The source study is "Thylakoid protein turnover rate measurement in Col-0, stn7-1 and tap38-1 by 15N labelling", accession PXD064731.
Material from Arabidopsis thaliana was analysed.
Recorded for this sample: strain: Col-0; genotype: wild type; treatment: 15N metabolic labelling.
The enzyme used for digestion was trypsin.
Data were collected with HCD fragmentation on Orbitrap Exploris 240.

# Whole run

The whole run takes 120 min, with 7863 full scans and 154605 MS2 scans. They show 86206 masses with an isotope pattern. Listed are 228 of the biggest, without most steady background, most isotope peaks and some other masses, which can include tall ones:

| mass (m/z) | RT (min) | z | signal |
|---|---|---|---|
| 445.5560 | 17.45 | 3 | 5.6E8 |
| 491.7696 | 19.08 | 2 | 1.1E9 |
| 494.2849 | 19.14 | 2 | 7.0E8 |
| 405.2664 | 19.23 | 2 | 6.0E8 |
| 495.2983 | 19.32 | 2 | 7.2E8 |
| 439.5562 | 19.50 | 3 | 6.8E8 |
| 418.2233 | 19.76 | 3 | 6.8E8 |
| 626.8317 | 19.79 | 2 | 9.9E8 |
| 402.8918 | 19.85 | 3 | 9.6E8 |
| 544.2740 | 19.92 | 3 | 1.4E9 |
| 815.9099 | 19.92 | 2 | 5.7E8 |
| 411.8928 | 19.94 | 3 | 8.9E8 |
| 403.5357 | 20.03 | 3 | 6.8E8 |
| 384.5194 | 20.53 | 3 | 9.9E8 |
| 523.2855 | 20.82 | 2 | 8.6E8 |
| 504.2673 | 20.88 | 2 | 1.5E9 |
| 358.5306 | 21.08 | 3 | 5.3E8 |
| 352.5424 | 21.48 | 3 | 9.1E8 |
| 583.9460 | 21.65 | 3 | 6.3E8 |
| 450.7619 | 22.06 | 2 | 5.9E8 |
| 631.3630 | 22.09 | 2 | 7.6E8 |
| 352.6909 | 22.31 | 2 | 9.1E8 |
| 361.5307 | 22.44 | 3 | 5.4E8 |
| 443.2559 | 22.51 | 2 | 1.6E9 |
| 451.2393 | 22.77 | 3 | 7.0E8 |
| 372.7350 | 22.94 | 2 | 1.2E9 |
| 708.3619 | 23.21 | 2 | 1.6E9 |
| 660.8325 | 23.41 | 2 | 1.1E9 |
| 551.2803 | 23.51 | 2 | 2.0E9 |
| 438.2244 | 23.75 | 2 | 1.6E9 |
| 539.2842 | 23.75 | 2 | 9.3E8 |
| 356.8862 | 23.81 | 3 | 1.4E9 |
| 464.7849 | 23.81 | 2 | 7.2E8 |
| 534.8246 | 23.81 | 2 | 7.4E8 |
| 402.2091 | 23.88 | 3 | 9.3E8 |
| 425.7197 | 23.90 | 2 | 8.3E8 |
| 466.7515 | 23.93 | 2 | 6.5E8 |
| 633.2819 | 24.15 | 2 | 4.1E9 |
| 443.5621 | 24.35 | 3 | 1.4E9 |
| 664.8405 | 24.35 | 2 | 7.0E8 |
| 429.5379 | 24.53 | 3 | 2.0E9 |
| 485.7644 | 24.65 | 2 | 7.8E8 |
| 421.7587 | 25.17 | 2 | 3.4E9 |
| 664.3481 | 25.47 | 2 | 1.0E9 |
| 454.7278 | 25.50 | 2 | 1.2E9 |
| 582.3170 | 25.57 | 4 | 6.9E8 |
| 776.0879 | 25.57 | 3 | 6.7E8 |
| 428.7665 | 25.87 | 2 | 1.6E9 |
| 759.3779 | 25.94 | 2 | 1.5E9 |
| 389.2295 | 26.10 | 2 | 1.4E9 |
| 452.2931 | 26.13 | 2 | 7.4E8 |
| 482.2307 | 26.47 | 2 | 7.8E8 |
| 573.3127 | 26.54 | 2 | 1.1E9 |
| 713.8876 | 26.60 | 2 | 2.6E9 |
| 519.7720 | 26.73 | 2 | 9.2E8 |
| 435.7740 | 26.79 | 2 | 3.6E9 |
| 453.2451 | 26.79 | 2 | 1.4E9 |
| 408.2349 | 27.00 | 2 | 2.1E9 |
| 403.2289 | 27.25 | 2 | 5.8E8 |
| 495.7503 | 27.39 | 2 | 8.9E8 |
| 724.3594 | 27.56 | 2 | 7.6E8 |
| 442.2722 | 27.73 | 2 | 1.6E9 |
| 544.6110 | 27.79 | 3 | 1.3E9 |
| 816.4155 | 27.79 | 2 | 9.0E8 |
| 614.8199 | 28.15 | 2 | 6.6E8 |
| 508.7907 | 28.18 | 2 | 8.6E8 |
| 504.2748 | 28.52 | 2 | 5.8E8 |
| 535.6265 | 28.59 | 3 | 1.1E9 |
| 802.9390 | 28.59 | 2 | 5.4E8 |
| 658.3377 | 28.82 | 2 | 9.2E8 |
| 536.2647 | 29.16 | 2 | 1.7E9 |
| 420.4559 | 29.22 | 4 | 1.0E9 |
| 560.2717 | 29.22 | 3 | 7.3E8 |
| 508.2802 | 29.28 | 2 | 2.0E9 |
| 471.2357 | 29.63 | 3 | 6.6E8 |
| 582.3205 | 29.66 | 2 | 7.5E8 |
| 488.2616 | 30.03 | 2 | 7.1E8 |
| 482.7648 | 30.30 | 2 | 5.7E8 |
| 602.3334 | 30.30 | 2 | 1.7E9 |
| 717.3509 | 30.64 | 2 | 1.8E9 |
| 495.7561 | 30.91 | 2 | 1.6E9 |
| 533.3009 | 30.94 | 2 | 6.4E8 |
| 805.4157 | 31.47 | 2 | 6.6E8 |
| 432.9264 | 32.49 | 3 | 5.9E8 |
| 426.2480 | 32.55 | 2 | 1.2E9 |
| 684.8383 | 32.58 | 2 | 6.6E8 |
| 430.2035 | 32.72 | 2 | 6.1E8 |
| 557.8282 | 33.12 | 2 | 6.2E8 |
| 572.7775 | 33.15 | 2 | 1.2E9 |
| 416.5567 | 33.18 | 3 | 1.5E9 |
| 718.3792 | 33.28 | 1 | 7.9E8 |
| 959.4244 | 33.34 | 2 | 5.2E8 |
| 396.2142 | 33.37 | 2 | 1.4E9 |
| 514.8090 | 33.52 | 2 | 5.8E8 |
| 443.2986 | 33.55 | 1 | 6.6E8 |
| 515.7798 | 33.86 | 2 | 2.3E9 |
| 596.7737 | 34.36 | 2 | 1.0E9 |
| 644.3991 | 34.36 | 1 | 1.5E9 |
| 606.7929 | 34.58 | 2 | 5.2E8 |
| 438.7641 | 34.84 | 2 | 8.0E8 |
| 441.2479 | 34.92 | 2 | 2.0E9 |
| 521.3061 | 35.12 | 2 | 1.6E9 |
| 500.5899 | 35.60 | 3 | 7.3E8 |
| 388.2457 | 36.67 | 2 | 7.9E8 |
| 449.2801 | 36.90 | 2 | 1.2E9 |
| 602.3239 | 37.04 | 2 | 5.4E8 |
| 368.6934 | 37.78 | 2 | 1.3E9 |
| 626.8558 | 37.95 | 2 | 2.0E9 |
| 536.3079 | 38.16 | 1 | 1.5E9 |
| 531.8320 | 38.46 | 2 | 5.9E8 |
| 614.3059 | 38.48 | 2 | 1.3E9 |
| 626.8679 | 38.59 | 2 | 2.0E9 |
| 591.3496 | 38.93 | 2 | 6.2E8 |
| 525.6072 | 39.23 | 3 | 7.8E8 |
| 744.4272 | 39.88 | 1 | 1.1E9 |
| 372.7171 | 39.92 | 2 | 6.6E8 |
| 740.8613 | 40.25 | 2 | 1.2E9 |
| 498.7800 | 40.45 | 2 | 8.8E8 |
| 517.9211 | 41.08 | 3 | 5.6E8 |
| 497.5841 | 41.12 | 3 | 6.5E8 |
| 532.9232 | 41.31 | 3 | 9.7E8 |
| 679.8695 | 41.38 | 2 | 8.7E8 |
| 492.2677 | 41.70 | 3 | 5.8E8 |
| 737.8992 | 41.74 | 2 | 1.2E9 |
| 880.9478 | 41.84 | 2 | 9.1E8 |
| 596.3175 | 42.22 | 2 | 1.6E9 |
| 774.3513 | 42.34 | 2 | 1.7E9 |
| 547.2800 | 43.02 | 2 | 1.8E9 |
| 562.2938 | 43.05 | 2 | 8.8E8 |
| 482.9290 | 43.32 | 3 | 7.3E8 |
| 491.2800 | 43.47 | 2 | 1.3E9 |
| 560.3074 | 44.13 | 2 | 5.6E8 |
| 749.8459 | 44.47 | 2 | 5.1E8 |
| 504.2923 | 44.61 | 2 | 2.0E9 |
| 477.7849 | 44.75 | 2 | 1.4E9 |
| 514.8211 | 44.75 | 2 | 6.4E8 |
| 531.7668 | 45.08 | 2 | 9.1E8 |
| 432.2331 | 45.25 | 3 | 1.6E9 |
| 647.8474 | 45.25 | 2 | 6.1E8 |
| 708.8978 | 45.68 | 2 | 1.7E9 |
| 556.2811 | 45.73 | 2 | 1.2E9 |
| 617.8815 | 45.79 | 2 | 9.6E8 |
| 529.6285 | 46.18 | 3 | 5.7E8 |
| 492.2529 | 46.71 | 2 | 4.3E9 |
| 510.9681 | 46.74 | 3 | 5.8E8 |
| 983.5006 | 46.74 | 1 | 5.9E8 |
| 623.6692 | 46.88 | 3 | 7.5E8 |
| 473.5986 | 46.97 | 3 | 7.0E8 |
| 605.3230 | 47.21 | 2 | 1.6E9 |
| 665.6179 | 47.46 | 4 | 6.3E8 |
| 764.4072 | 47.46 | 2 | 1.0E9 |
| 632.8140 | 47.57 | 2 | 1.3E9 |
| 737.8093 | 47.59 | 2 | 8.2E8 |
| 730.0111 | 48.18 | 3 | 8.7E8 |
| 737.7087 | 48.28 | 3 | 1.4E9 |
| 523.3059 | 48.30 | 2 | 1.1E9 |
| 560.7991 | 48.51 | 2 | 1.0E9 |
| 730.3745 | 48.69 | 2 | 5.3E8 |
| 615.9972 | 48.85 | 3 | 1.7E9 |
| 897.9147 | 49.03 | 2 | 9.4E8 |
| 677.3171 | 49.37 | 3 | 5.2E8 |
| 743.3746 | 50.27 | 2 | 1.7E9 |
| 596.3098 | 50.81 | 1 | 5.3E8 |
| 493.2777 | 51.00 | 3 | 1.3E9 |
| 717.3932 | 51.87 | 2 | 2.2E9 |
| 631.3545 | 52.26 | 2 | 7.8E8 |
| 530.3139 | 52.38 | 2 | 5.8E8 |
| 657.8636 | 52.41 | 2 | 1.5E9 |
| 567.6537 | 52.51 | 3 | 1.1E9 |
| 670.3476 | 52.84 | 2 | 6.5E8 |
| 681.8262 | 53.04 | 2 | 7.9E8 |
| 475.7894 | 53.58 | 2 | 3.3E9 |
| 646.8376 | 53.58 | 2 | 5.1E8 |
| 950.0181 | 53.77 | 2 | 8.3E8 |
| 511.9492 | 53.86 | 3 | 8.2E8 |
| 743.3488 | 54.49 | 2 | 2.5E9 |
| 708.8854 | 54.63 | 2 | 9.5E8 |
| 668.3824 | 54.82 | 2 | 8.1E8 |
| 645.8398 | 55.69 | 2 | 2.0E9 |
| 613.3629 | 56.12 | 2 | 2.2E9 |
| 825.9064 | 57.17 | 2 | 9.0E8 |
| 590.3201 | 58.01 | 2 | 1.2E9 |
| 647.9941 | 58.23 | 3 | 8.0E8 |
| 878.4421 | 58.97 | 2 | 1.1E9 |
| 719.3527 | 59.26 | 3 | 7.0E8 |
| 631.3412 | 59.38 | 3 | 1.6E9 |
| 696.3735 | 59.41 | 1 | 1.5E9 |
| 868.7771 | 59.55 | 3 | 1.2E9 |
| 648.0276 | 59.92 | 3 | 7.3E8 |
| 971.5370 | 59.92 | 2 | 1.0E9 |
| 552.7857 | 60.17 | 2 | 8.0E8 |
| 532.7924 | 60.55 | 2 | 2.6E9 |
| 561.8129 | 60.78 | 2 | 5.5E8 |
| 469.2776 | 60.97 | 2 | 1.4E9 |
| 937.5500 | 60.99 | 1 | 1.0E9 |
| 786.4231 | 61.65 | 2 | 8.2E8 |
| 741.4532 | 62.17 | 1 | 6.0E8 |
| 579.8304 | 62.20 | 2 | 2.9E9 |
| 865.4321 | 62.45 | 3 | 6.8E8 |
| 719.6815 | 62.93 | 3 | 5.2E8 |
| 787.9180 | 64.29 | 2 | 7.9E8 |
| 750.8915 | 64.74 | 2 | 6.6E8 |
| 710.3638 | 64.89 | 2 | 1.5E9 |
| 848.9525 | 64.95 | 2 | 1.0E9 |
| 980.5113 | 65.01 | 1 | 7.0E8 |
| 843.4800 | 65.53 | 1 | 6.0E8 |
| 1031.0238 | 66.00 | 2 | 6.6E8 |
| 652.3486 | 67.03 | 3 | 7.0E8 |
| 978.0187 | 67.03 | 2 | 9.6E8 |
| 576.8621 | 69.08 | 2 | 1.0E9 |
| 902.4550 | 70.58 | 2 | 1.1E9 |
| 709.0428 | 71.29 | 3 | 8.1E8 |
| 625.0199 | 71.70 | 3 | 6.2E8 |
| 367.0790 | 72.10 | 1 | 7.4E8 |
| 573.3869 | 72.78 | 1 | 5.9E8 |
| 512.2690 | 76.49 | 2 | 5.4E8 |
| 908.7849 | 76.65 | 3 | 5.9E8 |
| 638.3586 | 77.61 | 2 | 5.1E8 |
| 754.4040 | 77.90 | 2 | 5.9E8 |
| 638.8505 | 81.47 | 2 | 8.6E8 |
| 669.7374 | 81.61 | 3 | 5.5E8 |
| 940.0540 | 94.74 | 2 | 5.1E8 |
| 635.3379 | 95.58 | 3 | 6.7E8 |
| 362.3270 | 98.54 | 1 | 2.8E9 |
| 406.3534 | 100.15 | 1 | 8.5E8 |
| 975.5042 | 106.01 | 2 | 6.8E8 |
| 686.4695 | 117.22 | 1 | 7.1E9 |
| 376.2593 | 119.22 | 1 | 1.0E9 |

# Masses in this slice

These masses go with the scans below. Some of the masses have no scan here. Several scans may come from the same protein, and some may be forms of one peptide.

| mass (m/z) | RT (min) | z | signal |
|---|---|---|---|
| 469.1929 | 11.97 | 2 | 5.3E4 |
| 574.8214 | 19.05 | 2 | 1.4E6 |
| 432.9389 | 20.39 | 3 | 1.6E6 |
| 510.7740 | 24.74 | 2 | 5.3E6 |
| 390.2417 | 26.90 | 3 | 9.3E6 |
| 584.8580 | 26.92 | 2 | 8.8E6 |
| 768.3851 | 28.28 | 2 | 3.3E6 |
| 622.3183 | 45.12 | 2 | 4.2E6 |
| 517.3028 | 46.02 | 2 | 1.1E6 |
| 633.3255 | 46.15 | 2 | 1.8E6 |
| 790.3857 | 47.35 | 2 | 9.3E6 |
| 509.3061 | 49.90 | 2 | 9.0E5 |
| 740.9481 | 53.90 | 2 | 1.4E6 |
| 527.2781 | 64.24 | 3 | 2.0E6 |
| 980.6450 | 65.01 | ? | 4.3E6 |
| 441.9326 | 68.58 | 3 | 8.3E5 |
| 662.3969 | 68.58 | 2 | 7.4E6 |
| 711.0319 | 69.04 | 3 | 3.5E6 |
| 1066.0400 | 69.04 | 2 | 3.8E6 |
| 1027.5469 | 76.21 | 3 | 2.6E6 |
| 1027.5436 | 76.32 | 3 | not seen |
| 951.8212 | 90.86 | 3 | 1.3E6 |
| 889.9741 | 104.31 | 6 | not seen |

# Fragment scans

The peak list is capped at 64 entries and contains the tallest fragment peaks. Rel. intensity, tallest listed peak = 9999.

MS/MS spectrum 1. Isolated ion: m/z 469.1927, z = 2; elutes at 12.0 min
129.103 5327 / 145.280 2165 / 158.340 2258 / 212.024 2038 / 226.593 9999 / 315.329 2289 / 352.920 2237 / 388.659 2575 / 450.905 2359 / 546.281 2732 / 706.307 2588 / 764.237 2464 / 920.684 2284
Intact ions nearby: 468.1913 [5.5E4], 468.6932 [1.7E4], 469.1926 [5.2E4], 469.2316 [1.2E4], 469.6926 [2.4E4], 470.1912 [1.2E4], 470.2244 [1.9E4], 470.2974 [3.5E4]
Proposed sequence: AC(+57.02)C(+57.02)HAYR
Certainty: highly likely
Labelled peaks:
mz,ion
546.281,y4
706.307,y5

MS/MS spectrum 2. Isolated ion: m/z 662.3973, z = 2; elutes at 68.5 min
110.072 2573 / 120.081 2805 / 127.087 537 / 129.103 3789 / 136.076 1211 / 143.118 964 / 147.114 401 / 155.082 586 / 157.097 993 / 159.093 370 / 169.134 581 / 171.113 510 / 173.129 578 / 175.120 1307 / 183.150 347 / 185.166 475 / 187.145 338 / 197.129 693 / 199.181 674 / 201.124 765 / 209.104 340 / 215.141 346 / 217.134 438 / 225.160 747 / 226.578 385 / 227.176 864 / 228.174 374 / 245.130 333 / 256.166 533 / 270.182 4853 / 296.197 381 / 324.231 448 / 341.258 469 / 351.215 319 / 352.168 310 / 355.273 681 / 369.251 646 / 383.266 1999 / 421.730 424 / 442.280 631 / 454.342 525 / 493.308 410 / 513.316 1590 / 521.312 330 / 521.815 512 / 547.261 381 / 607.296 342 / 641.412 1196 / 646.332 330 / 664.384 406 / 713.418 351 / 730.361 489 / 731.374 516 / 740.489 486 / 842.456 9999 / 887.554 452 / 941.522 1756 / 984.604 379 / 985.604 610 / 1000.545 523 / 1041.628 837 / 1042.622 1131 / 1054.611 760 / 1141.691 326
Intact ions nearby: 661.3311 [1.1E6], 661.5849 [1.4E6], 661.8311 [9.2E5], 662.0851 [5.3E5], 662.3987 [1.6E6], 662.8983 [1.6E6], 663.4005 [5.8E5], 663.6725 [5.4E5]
Proposed sequence: GVLLVPVVWGER
Certainty: almost certain
Labelled peaks:
mz,ion
129.103,a2
157.097,b2
159.093,immonium W
169.134,internal-VP-CO
175.120,y1
197.129,internal-VP
199.181,internal-LL-CO
227.176,internal-LL
270.182,b3
296.197,internal-VPV
355.273,a4
383.266,b4
421.730,y7++
547.261,y4
646.332,y5
842.456,y7
941.522,y8
1054.611,y9

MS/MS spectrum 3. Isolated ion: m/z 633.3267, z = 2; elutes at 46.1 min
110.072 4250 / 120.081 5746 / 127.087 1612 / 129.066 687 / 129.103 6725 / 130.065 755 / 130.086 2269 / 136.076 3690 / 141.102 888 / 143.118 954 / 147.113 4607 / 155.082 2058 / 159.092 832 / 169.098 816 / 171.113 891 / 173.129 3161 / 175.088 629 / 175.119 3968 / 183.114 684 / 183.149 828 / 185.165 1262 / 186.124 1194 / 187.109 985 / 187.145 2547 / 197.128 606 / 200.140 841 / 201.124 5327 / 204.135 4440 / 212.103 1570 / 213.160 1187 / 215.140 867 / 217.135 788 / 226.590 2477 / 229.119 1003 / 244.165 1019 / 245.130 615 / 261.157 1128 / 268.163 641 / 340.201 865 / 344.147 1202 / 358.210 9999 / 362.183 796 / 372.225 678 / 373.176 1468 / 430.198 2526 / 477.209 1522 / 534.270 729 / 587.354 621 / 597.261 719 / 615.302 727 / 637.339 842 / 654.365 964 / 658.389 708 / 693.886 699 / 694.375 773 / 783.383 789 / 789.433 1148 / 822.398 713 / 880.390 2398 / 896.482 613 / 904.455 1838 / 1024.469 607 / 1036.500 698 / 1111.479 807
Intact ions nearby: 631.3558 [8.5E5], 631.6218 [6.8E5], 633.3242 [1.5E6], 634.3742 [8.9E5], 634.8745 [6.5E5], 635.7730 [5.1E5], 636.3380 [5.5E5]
Proposed sequence: (-17.03)-QLHDMAVALER
Certainty: highly likely
Labelled peaks:
mz,ion
110.072,immonium H
175.119,y1
197.128,a2
362.183,b3
477.209,b4
587.354,y5
658.389,y6
789.433,y7
904.455,y8

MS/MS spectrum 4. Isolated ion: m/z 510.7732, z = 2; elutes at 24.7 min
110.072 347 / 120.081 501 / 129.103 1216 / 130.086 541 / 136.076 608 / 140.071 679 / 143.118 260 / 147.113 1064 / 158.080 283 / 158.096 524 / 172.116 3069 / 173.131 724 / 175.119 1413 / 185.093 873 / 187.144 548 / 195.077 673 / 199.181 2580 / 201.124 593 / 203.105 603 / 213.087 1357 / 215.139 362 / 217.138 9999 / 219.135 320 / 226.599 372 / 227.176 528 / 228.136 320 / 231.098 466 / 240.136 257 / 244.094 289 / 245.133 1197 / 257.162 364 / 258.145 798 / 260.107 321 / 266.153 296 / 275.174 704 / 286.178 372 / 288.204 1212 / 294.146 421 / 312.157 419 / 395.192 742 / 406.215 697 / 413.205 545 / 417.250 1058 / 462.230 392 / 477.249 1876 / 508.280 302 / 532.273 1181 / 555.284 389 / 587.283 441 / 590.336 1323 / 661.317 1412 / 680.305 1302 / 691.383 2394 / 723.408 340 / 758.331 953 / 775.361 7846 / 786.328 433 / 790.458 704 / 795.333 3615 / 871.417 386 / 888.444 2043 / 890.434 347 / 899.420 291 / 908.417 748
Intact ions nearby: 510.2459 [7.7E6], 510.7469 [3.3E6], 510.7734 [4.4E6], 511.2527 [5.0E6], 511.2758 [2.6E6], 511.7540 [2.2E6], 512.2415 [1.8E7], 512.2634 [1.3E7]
Proposed sequence: ETVTLAMQK
Certainty: almost certain
Labelled peaks:
mz,ion
129.103,y1-H2O
130.086,y1-NH3
147.113,y1
203.105,a2
213.087,b2-H2O
231.098,b2
257.162,y2-H2O
258.145,y2-NH3
275.174,y2
312.157,b3-H2O
406.215,y3
413.205,b4-H2O
477.249,y4
590.336,y5
691.383,y6
790.458,y7

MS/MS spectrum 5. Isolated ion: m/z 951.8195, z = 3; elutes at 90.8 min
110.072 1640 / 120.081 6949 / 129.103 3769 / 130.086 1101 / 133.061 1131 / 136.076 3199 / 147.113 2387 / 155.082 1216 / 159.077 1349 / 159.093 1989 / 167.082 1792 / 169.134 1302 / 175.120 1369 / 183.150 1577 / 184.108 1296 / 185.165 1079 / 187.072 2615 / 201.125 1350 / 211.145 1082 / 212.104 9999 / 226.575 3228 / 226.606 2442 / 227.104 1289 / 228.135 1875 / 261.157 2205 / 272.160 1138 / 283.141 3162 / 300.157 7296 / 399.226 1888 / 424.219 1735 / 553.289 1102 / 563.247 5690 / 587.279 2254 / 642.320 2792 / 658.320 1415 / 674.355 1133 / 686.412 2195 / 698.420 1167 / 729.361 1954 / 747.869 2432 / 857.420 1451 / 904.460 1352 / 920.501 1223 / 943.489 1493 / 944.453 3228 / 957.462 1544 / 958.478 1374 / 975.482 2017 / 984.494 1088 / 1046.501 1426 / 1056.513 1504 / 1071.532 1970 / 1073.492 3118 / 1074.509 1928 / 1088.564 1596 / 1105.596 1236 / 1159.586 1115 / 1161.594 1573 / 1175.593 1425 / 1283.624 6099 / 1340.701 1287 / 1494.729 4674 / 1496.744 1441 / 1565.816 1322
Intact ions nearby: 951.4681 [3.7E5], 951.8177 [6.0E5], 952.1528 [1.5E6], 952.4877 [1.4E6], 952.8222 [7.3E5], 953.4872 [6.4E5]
Proposed sequence: DALVQFETALSLAPNPIESQAAYYNK
Certainty: almost certain
Labelled peaks:
mz,ion
120.081,immonium F
129.103,y1-H2O
130.086,y1-NH3
136.076,immonium Y
147.113,y1
159.077,a2
183.150,internal-PI-CO
184.108,internal-PN-CO
187.072,b2
201.125,internal-LS
211.145,internal-PI
212.104,internal-PN
228.135,internal-VQ
261.157,y2
272.160,a3
283.141,internal-APN
300.157,b3
399.226,b4
424.219,y3
587.279,y4
642.320,y11++
658.320,y5
674.355,b6
729.361,y6
747.869,y13++
857.420,y7
944.453,y8
975.482,b9
1071.532,b10-NH3
1073.492,y9
1088.564,b10
1175.593,b11
1283.624,y11
1494.729,y13

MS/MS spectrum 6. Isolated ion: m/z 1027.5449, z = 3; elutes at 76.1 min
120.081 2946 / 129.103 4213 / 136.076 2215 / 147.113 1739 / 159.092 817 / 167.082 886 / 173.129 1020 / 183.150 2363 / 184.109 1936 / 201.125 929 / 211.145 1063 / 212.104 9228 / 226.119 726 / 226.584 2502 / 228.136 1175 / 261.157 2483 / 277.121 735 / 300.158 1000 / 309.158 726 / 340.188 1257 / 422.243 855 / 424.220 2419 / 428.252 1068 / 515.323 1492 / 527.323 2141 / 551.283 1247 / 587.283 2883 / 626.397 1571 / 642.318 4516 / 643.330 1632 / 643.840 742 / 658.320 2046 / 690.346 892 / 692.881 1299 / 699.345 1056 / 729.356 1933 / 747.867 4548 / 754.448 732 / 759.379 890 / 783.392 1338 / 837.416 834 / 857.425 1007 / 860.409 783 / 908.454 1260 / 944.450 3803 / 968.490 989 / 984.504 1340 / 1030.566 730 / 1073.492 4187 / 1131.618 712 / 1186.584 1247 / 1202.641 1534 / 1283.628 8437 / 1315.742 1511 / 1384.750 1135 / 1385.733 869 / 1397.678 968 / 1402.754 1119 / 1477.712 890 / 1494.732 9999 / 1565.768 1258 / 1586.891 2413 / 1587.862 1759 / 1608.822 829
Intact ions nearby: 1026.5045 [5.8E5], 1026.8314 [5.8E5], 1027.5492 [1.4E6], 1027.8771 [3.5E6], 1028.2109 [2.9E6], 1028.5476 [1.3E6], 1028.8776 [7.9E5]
Against scan 5, this peptide measures about 227.18 Da heavier. Recurring here: scan 5's y6, y7, y8, y9, y11, y11++, y13 and y13++. Shifted by that mass: scan 5's b3 to 527.323 (b5 here), b4 to 626.397 (b6 here), b9 to 1202.641 (b11 here), b10 to 1315.742 (b12 here), b11 to 1402.754 (b13 here).
Proposed sequence: VKDALVQFETALSLAPNPIESQAAYYNK
Certainty: almost certain
Labelled peaks:
mz,ion
120.081,immonium F
129.103,y1-H2O
136.076,immonium Y
147.113,y1
173.129,internal-LS-CO
184.109,internal-PN-CO
201.125,internal-LS
211.145,b2-NH3
212.104,internal-PN
228.136,internal-VQ
261.157,y2
277.121,internal-FE
300.158,internal-DAL
309.158,internal-PNP
340.188,internal-PIE
422.243,internal-PNPI
424.220,y3
428.252,internal-KDAL
527.323,b5
551.283,internal-PNPIE
587.283,y4
626.397,b6
642.318,y11++
658.320,y5
690.346,y12-H2O++
692.881,b13-H2O++
699.345,y12++
729.356,y6
747.867,y13++
754.448,b7
783.392,y14++
857.425,y7
944.450,y8
1030.566,b9
1073.492,y9
1131.618,b10
1186.584,y10
1202.641,b11
1283.628,y11
1315.742,b12
1384.750,b13-H2O
1385.733,b13-NH3
1397.678,y12
1402.754,b13
1477.712,y13-NH3
1494.732,y13
1565.768,y14
1586.891,b15

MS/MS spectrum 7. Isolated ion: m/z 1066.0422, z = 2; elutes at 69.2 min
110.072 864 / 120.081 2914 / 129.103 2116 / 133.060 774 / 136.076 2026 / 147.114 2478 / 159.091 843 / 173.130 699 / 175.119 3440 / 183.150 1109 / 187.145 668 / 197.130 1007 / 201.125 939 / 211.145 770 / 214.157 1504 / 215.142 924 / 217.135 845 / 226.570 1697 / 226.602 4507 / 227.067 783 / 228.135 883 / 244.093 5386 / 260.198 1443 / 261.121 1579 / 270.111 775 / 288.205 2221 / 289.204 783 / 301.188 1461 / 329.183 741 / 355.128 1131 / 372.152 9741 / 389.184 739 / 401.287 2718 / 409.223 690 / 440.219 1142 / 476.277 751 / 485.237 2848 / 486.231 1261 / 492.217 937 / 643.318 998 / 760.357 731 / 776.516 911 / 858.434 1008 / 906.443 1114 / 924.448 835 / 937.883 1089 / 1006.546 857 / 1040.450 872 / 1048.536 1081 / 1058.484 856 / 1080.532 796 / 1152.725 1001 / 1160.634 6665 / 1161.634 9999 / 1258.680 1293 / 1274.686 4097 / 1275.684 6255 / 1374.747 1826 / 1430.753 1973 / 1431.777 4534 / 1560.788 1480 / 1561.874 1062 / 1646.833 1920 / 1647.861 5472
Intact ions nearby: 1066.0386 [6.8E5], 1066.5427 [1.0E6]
Proposed sequence: DQQISEGVNPGDDVYIILR
Certainty: almost certain
Labelled peaks:
mz,ion
136.076,immonium Y
175.119,y1
227.067,b2-NH3
244.093,b2
270.111,internal-PGD
288.205,y2
329.183,internal-QIS
355.128,b3-NH3
372.152,b3
401.287,y3
485.237,b4
776.516,y6
1006.546,y8
1160.634,y10
1274.686,y11
1275.684,y11 iso1
1430.753,y13
1646.833,y15

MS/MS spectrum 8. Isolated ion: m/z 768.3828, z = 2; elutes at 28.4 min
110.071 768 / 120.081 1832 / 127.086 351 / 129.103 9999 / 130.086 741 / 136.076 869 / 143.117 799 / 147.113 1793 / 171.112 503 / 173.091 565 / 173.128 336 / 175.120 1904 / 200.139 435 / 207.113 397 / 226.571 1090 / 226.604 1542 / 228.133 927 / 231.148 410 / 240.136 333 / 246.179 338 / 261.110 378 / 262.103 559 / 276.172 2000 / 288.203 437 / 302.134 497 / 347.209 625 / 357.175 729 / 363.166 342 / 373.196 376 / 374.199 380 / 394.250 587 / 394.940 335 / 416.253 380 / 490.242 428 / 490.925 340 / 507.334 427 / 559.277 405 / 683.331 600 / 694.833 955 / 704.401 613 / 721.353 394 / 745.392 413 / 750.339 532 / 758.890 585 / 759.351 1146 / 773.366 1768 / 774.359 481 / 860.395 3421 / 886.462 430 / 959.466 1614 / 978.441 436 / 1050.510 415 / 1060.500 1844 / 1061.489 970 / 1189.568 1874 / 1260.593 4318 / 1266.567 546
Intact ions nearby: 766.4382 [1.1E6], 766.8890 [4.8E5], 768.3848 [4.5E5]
Proposed sequence: FKAETVSPGEWER
Certainty: almost certain
Labelled peaks:
mz,ion
120.081,immonium F
175.120,y1
200.139,internal-KA
276.172,b2
302.134,internal-AET
347.209,b3
373.196,b7-H2O++
490.242,y3
745.392,b7-H2O
773.366,y6
860.395,y7
959.466,y8
1060.500,y9
1189.568,y10
1260.593,y11

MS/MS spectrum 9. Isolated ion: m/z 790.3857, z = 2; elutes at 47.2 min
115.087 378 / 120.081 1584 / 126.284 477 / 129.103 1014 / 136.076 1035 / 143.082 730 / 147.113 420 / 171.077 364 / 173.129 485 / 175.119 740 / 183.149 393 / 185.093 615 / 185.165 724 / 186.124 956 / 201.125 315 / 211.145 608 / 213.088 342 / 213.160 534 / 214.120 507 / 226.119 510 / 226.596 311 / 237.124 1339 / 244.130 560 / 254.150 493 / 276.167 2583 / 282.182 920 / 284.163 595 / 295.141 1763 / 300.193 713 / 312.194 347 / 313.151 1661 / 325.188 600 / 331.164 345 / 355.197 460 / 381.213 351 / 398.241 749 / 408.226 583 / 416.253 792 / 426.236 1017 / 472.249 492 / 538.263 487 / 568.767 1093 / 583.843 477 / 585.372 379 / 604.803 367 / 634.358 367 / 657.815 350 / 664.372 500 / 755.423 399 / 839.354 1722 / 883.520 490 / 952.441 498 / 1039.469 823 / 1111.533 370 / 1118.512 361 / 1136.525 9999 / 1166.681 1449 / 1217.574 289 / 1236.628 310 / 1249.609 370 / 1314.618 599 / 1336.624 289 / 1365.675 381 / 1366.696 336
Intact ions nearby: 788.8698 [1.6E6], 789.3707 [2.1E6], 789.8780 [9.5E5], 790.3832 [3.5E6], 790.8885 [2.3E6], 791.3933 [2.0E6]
Proposed sequence: AATSLPSIGEDFDTR
Certainty: almost certain
Labelled peaks:
mz,ion
115.087,a2
120.081,immonium F
143.082,b2
173.129,internal-SL-CO
175.119,y1
183.149,internal-LP-CO
185.093,internal-PS
201.125,internal-SL
211.145,internal-LP
226.119,b3-H2O
244.130,b3
276.167,y2
313.151,b4-H2O
331.164,b4
355.197,internal-PSIG
426.236,b5-H2O
538.263,y4
568.767,y10++
839.354,y7
952.441,y8
1039.469,y9
1118.512,y10-H2O
1136.525,y10
1249.609,y11

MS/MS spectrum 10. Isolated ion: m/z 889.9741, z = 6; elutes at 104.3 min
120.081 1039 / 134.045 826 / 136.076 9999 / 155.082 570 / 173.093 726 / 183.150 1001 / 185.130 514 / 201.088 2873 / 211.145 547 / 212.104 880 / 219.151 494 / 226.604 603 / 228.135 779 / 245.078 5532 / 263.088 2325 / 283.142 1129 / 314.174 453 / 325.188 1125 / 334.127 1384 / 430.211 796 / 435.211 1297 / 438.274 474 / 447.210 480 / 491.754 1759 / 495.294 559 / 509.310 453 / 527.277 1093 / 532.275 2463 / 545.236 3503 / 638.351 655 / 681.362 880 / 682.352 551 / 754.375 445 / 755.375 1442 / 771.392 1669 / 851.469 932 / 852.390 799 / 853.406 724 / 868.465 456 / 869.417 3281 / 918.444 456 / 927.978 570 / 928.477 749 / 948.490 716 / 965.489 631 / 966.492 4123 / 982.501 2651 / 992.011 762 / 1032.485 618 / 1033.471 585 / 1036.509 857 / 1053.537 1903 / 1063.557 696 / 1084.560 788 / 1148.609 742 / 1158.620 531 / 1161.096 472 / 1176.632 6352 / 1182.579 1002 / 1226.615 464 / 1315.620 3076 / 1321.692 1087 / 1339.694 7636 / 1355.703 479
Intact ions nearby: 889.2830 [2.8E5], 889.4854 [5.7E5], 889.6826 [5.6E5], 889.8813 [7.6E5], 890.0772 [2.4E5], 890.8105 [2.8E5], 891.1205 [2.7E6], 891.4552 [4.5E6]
Proposed sequence: no peptide assigned

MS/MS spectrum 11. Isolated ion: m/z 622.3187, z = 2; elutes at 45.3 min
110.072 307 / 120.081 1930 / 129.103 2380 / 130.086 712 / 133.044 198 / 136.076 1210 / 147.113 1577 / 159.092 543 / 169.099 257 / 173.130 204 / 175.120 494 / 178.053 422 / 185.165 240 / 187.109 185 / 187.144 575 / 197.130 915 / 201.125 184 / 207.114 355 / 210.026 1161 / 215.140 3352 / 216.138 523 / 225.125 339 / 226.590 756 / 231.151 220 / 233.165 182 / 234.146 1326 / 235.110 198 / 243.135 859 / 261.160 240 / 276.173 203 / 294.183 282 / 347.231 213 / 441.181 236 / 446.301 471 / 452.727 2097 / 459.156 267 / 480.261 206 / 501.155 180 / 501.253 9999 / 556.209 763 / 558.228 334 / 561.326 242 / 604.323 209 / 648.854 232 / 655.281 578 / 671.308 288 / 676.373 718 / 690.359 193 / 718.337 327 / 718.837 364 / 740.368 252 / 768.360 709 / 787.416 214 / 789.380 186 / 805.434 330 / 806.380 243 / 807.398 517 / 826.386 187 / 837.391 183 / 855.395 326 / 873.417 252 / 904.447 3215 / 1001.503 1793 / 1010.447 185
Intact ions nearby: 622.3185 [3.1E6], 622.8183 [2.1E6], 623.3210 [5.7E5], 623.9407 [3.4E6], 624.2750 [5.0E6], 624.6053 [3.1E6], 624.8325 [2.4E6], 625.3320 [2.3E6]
Proposed sequence: ELPPMDDVLSK
Certainty: almost certain
Labelled peaks:
mz,ion
129.103,y1-H2O
130.086,y1-NH3
147.113,y1
173.130,internal-LS-CO
201.125,internal-LS
215.140,a2
216.138,y2-H2O
225.125,b2-H2O
234.146,y2
243.135,b2
347.231,y3
441.181,internal-PPMD
446.301,y4
452.727,y8++
459.156,internal-PMDD
501.253,y9++
556.209,internal-PPMDD
558.228,internal-PMDDV
561.326,y5
655.281,internal-PPMDDV
671.308,internal-PMDDVL
789.380,y7-H2O
807.398,y7
904.447,y8
1001.503,y9

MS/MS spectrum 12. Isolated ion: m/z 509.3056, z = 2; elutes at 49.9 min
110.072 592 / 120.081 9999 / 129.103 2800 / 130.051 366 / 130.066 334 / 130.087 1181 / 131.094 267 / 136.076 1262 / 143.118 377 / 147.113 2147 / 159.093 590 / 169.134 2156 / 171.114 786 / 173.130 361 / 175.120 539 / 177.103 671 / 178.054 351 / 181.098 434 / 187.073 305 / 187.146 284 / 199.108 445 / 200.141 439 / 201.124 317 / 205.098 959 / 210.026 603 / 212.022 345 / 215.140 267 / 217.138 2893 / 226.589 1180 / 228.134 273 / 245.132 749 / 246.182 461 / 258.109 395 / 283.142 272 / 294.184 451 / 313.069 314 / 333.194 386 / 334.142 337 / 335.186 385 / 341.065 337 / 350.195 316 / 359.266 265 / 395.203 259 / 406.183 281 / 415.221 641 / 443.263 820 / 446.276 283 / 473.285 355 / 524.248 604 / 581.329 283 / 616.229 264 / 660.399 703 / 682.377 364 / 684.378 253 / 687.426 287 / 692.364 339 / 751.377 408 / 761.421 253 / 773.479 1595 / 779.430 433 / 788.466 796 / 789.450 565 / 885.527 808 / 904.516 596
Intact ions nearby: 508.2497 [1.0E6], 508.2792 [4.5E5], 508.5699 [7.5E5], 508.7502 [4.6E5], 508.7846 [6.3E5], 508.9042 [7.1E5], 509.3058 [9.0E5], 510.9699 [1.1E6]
Proposed sequence: IMLSDVLVK
Certainty: almost certain
Labelled peaks:
mz,ion
129.103,y1-H2O
130.087,y1-NH3
147.113,y1
217.138,a2
245.132,b2
246.182,y2
359.266,y3
415.221,internal-LSDV
660.399,y6
773.479,y7
904.516,y8

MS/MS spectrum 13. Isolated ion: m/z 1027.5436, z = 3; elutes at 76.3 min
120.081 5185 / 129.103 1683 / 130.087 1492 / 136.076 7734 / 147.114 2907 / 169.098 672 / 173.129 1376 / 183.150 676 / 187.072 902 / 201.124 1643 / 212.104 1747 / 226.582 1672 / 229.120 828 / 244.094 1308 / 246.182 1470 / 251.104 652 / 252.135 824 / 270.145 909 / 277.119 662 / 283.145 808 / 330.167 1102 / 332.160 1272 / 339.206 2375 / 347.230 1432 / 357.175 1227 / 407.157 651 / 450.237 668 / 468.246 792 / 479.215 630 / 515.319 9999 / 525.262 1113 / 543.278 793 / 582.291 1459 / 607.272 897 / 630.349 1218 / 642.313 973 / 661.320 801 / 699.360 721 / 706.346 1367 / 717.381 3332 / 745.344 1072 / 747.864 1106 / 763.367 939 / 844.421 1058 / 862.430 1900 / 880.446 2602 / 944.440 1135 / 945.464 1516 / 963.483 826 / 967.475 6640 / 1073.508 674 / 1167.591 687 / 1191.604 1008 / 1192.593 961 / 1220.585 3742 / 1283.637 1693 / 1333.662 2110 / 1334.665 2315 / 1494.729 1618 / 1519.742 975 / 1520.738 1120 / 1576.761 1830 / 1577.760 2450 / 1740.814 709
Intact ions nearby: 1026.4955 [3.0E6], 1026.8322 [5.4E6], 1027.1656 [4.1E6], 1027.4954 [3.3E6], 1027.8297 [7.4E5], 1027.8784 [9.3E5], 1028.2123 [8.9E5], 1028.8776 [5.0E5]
The same precursor as scan 6 and at about the same time. Recurring here: that scan's y1, y8, y9, y11, y11++, y13 and y13++.
Proposed sequence: VKDALVQFETALSLAPNPIESQAAYYNK
Certainty: about even
Labelled peaks:
mz,ion
120.081,immonium F
129.103,y1-H2O
130.087,y1-NH3
136.076,immonium Y
147.114,y1
330.167,internal-IES
642.313,y11++
747.864,y13++
944.440,y8
1073.508,y9
1283.637,y11
1494.729,y13

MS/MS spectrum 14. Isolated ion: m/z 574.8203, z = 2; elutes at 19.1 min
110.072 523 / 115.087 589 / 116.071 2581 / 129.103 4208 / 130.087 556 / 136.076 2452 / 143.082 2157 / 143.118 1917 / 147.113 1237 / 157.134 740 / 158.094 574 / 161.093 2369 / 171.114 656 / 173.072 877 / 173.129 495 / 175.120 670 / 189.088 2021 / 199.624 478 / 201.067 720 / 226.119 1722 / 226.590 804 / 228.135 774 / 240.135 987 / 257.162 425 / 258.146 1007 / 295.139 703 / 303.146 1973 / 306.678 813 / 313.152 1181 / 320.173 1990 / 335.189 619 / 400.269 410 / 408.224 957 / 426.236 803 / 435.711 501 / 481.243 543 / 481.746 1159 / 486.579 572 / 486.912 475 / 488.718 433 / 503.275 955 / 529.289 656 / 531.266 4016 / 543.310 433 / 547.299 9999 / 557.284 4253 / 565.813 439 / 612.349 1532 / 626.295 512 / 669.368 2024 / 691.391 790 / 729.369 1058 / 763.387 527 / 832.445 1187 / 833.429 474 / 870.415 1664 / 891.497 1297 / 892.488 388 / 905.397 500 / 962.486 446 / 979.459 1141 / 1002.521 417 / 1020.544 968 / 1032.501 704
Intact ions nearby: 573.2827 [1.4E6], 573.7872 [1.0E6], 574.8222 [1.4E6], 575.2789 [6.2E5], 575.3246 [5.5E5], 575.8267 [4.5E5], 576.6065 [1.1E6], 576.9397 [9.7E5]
Proposed sequence: KETVTLAMQK
Certainty: highly likely
Lower-ranked matches: KEKDVTSSVR (less likely)
Labelled peaks (first sequence):
mz,ion
129.103,y1-H2O
130.087,y1-NH3
147.113,y1
240.135,b2-H2O
257.162,y2-H2O
258.146,b2
565.813,parent-H2O++
691.391,y6
891.497,y8
1002.521,b9
1020.544,y9

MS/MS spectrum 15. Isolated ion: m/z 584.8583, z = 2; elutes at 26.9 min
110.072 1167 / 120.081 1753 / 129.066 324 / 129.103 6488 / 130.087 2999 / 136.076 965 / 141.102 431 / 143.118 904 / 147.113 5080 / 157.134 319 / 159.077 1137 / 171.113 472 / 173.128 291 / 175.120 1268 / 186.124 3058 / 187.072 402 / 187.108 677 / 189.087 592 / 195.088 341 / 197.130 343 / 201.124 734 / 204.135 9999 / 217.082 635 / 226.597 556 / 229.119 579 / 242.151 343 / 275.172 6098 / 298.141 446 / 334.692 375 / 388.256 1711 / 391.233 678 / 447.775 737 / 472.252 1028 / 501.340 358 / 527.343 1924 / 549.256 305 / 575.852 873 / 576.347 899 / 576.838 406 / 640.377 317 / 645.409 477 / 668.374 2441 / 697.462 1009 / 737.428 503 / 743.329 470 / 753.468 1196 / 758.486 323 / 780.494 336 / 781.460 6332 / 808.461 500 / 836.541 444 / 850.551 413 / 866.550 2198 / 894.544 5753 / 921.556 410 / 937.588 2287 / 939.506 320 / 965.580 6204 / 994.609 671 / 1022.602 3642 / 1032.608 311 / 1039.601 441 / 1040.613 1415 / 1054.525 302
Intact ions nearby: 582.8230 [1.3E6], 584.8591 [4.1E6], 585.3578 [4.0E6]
Proposed sequence: DTVRPVILAGK
Certainty: almost certain
Labelled peaks:
mz,ion
129.066,internal-AG
129.103,y1-H2O
130.087,y1-NH3
147.113,y1
173.128,internal-TV-CO
186.124,y2-H2O
187.108,y2-NH3
189.087,a2
197.130,internal-PV
201.124,internal-TV
204.135,y2
217.082,b2
242.151,internal-LAG
275.172,y3
298.141,b3-H2O
334.692,b6++
388.256,y4
391.233,b7++
447.775,b8++
472.252,b4
501.340,y5
527.343,y10++
575.852,parent-H2O++
576.347,parent-NH3++
640.377,a6
668.374,b6
697.462,y7
753.468,a7
781.460,b7
836.541,y8-NH3
866.550,a8
894.544,b8
937.588,a9
965.580,b9
994.609,a10
1022.602,b10

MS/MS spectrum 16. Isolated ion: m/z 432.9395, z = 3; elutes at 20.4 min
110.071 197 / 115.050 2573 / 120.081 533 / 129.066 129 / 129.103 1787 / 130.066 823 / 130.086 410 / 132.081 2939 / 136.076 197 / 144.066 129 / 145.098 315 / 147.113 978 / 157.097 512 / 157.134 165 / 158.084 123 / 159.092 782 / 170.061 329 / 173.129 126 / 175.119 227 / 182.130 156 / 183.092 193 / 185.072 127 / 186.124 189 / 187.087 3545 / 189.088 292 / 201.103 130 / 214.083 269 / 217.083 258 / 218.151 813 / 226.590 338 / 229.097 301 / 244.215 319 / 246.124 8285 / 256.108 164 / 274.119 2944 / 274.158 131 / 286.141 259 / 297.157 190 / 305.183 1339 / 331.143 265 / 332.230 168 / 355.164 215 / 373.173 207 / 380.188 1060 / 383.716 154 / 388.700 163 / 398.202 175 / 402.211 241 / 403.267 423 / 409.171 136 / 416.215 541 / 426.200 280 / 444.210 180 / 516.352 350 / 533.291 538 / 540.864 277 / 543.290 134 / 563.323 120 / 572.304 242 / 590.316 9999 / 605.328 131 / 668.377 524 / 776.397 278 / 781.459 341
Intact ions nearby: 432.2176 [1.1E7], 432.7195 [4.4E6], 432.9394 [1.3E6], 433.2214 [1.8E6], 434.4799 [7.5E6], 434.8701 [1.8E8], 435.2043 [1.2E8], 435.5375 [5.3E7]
Compared with scan 15, the neutral mass is about 128.09 Da heavier. Shared peaks include scan 15's b2, b6, b7 and y1. Moved by the same mass: scan 15's y2 to 332.230 (y3 here), y3 to 403.267 (y4 here), y4 to 516.352 (y5 here).
Proposed sequence: DTVRPVILAGKK
Certainty: highly likely
Labelled peaks:
mz,ion
129.103,y1-H2O
130.086,y1-NH3
147.113,y1
189.088,a2
217.083,b2
332.230,y3
403.267,y4
516.352,y5
540.864,y10++
668.377,b6
781.459,b7
Looks chimeric with: SWGVESAK (2+, m/z 432.22): y2 218.151, b2 274.119, y3 305.183, b3 331.143, y5 533.291, y6 590.316, y7 776.397

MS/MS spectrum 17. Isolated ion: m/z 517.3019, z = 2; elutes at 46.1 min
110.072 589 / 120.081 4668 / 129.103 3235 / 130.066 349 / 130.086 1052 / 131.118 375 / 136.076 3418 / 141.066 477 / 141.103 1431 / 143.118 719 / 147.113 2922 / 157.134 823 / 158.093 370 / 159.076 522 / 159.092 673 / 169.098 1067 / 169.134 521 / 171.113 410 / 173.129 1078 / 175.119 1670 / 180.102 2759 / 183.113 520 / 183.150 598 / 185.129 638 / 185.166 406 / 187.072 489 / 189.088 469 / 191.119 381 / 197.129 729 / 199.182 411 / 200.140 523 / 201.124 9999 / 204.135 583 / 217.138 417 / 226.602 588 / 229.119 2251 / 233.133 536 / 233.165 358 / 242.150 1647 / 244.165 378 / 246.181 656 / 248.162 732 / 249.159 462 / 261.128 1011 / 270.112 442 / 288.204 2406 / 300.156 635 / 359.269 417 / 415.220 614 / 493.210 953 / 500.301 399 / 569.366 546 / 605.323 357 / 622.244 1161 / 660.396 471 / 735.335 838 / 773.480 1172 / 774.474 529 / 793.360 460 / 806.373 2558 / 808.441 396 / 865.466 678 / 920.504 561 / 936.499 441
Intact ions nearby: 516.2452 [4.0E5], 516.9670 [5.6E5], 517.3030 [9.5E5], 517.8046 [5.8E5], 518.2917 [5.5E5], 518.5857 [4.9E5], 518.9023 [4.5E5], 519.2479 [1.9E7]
Against scan 12, this peptide measures about 15.99 Da heavier. Shared peaks include that scan's y1, y2, y3, y6 and y7. Moved by the same mass: that scan's b2 to 261.128.
Proposed sequence: IM(+15.99)LSDVLVK
Certainty: highly likely
Labelled peaks:
mz,ion
129.103,y1-H2O
130.086,y1-NH3
147.113,y1
197.129,b2-CH4SO
233.133,a2
246.181,y2
261.128,b2
359.269,y3
660.396,y6
773.480,y7

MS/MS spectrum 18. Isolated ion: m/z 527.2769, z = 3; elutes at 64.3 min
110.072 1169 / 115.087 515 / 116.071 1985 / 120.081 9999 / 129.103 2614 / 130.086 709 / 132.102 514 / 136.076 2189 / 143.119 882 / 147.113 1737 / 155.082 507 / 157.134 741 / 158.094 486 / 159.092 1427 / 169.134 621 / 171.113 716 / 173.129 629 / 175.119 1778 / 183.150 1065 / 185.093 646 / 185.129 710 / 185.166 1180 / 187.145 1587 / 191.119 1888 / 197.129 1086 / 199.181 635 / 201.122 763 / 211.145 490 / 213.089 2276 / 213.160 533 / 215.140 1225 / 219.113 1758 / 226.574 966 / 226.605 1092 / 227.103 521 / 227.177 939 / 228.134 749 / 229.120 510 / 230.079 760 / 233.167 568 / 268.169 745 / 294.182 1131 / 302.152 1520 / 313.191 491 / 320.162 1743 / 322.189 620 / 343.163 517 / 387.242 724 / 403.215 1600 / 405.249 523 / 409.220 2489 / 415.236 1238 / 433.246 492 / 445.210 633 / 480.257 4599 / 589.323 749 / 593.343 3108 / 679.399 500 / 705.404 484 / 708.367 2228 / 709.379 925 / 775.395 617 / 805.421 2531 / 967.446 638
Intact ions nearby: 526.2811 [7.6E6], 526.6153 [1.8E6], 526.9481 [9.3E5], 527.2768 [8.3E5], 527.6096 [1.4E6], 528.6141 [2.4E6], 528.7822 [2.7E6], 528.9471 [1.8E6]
Proposed sequence: FATILNDPDLASFR
Certainty: almost certain
Labelled peaks:
mz,ion
120.081,immonium F
157.134,internal-LA-CO
158.094,y1-NH3
175.119,y1
185.093,internal-DP-CO
185.129,internal-LA
187.145,internal-TI-CO
191.119,a2
197.129,internal-TI-H2O
199.181,internal-IL-CO
201.122,internal-DL-CO
213.089,internal-DP
215.140,internal-TI
219.113,b2
227.177,internal-IL
228.134,internal-LN
229.120,internal-DL
230.079,internal-ND
302.152,b3-H2O
320.162,b3
322.189,y2
343.163,internal-LND
403.215,y7++
405.249,a4
409.220,y3
415.236,b4-H2O
433.246,b4
480.257,y4
593.343,y5
708.367,y6
775.395,b7
805.421,y7

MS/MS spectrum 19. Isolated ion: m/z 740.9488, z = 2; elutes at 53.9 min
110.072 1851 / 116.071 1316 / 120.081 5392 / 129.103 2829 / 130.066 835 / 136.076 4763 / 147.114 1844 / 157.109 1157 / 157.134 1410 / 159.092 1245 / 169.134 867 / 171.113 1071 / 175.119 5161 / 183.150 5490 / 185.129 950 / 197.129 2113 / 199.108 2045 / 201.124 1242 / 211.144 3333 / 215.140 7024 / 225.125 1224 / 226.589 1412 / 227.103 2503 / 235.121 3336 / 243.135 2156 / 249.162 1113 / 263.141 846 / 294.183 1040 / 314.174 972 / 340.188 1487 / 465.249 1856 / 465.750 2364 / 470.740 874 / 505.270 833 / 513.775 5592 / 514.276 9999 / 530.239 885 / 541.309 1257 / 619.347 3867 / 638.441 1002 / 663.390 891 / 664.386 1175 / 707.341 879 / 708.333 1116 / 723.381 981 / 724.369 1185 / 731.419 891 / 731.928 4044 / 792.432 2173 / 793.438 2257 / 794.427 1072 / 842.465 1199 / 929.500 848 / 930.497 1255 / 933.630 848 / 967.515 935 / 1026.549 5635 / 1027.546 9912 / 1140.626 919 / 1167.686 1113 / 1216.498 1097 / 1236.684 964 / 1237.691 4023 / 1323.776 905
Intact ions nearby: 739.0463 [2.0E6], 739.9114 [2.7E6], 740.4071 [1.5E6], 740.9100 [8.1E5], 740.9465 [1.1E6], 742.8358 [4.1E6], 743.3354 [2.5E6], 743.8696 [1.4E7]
Proposed sequence: RGVLLVPVVWGER at M+1
Certainty: about even
Labelled peaks:
mz,ion
157.109,y1-H2O
159.092,immonium W
175.119,y1
530.239,y4-NH3
638.441,b6
731.928,parent-NH3++
842.465,y7
933.630,b9
1167.686,y10
1323.776,y12

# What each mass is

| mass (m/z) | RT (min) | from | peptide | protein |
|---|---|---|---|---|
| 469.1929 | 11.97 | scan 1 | AC(+57.02)C(+57.02)HAYR | LPA1 |
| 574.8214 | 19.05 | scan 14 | KETVTLAMQK | LPA1 |
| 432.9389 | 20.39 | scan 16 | DTVRPVILAGKK | LPA1 |
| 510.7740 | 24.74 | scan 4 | ETVTLAMQK | LPA1 |
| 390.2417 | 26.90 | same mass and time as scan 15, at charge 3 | DTVRPVILAGK | LPA1 |
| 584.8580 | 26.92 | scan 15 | DTVRPVILAGK | LPA1 |
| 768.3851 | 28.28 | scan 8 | FKAETVSPGEWER | LPA1 |
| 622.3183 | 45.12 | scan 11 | ELPPMDDVLSK | LPA1 |
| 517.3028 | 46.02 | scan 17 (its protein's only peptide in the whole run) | IM(+15.99)LSDVLVK | ADS3 (rests on one peptide) |
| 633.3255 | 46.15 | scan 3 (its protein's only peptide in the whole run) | (-17.03)-QLHDMAVALER | hypothetical protein (A0A7G2FHF4) (rests on one peptide) |
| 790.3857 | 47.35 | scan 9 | AATSLPSIGEDFDTR | LPA1 |
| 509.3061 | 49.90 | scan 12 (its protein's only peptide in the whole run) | IMLSDVLVK | ADS3 (rests on one peptide) |
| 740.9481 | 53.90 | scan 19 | RGVLLVPVVWGER at M+1 (uncertain) | LPA1, if the peptide is right |
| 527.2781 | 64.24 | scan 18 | FATILNDPDLASFR | LPA1 |
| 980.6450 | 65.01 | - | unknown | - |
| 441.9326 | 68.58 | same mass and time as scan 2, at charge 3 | GVLLVPVVWGER | LPA1 |
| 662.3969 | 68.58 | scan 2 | GVLLVPVVWGER | LPA1 |
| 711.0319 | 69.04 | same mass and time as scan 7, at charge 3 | DQQISEGVNPGDDVYIILR | LPA1 |
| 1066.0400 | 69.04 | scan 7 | DQQISEGVNPGDDVYIILR | LPA1 |
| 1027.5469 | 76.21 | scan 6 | VKDALVQFETALSLAPNPIESQAAYYNK | LPA1 |
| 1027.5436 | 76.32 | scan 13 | VKDALVQFETALSLAPNPIESQAAYYNK (uncertain) | LPA1, if the peptide is right |
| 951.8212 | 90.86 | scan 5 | DALVQFETALSLAPNPIESQAAYYNK | LPA1 |
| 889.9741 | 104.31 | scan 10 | unknown | - |

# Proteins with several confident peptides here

- Scans 1, 2, 4, 5, 6, 7, 8, 9, 11, 14, 15, 16 and 18: 13 peptides of Protein LOW PSII ACCUMULATION 1, chloroplastic (LPA1, Q9SRY4). These scans cover residues 91-125, 146-159, 296-316, 328-339, 355-369, 385-397, 401-419 and 440-450 of its 453 residues. Scans 13 and 19 may belong here too.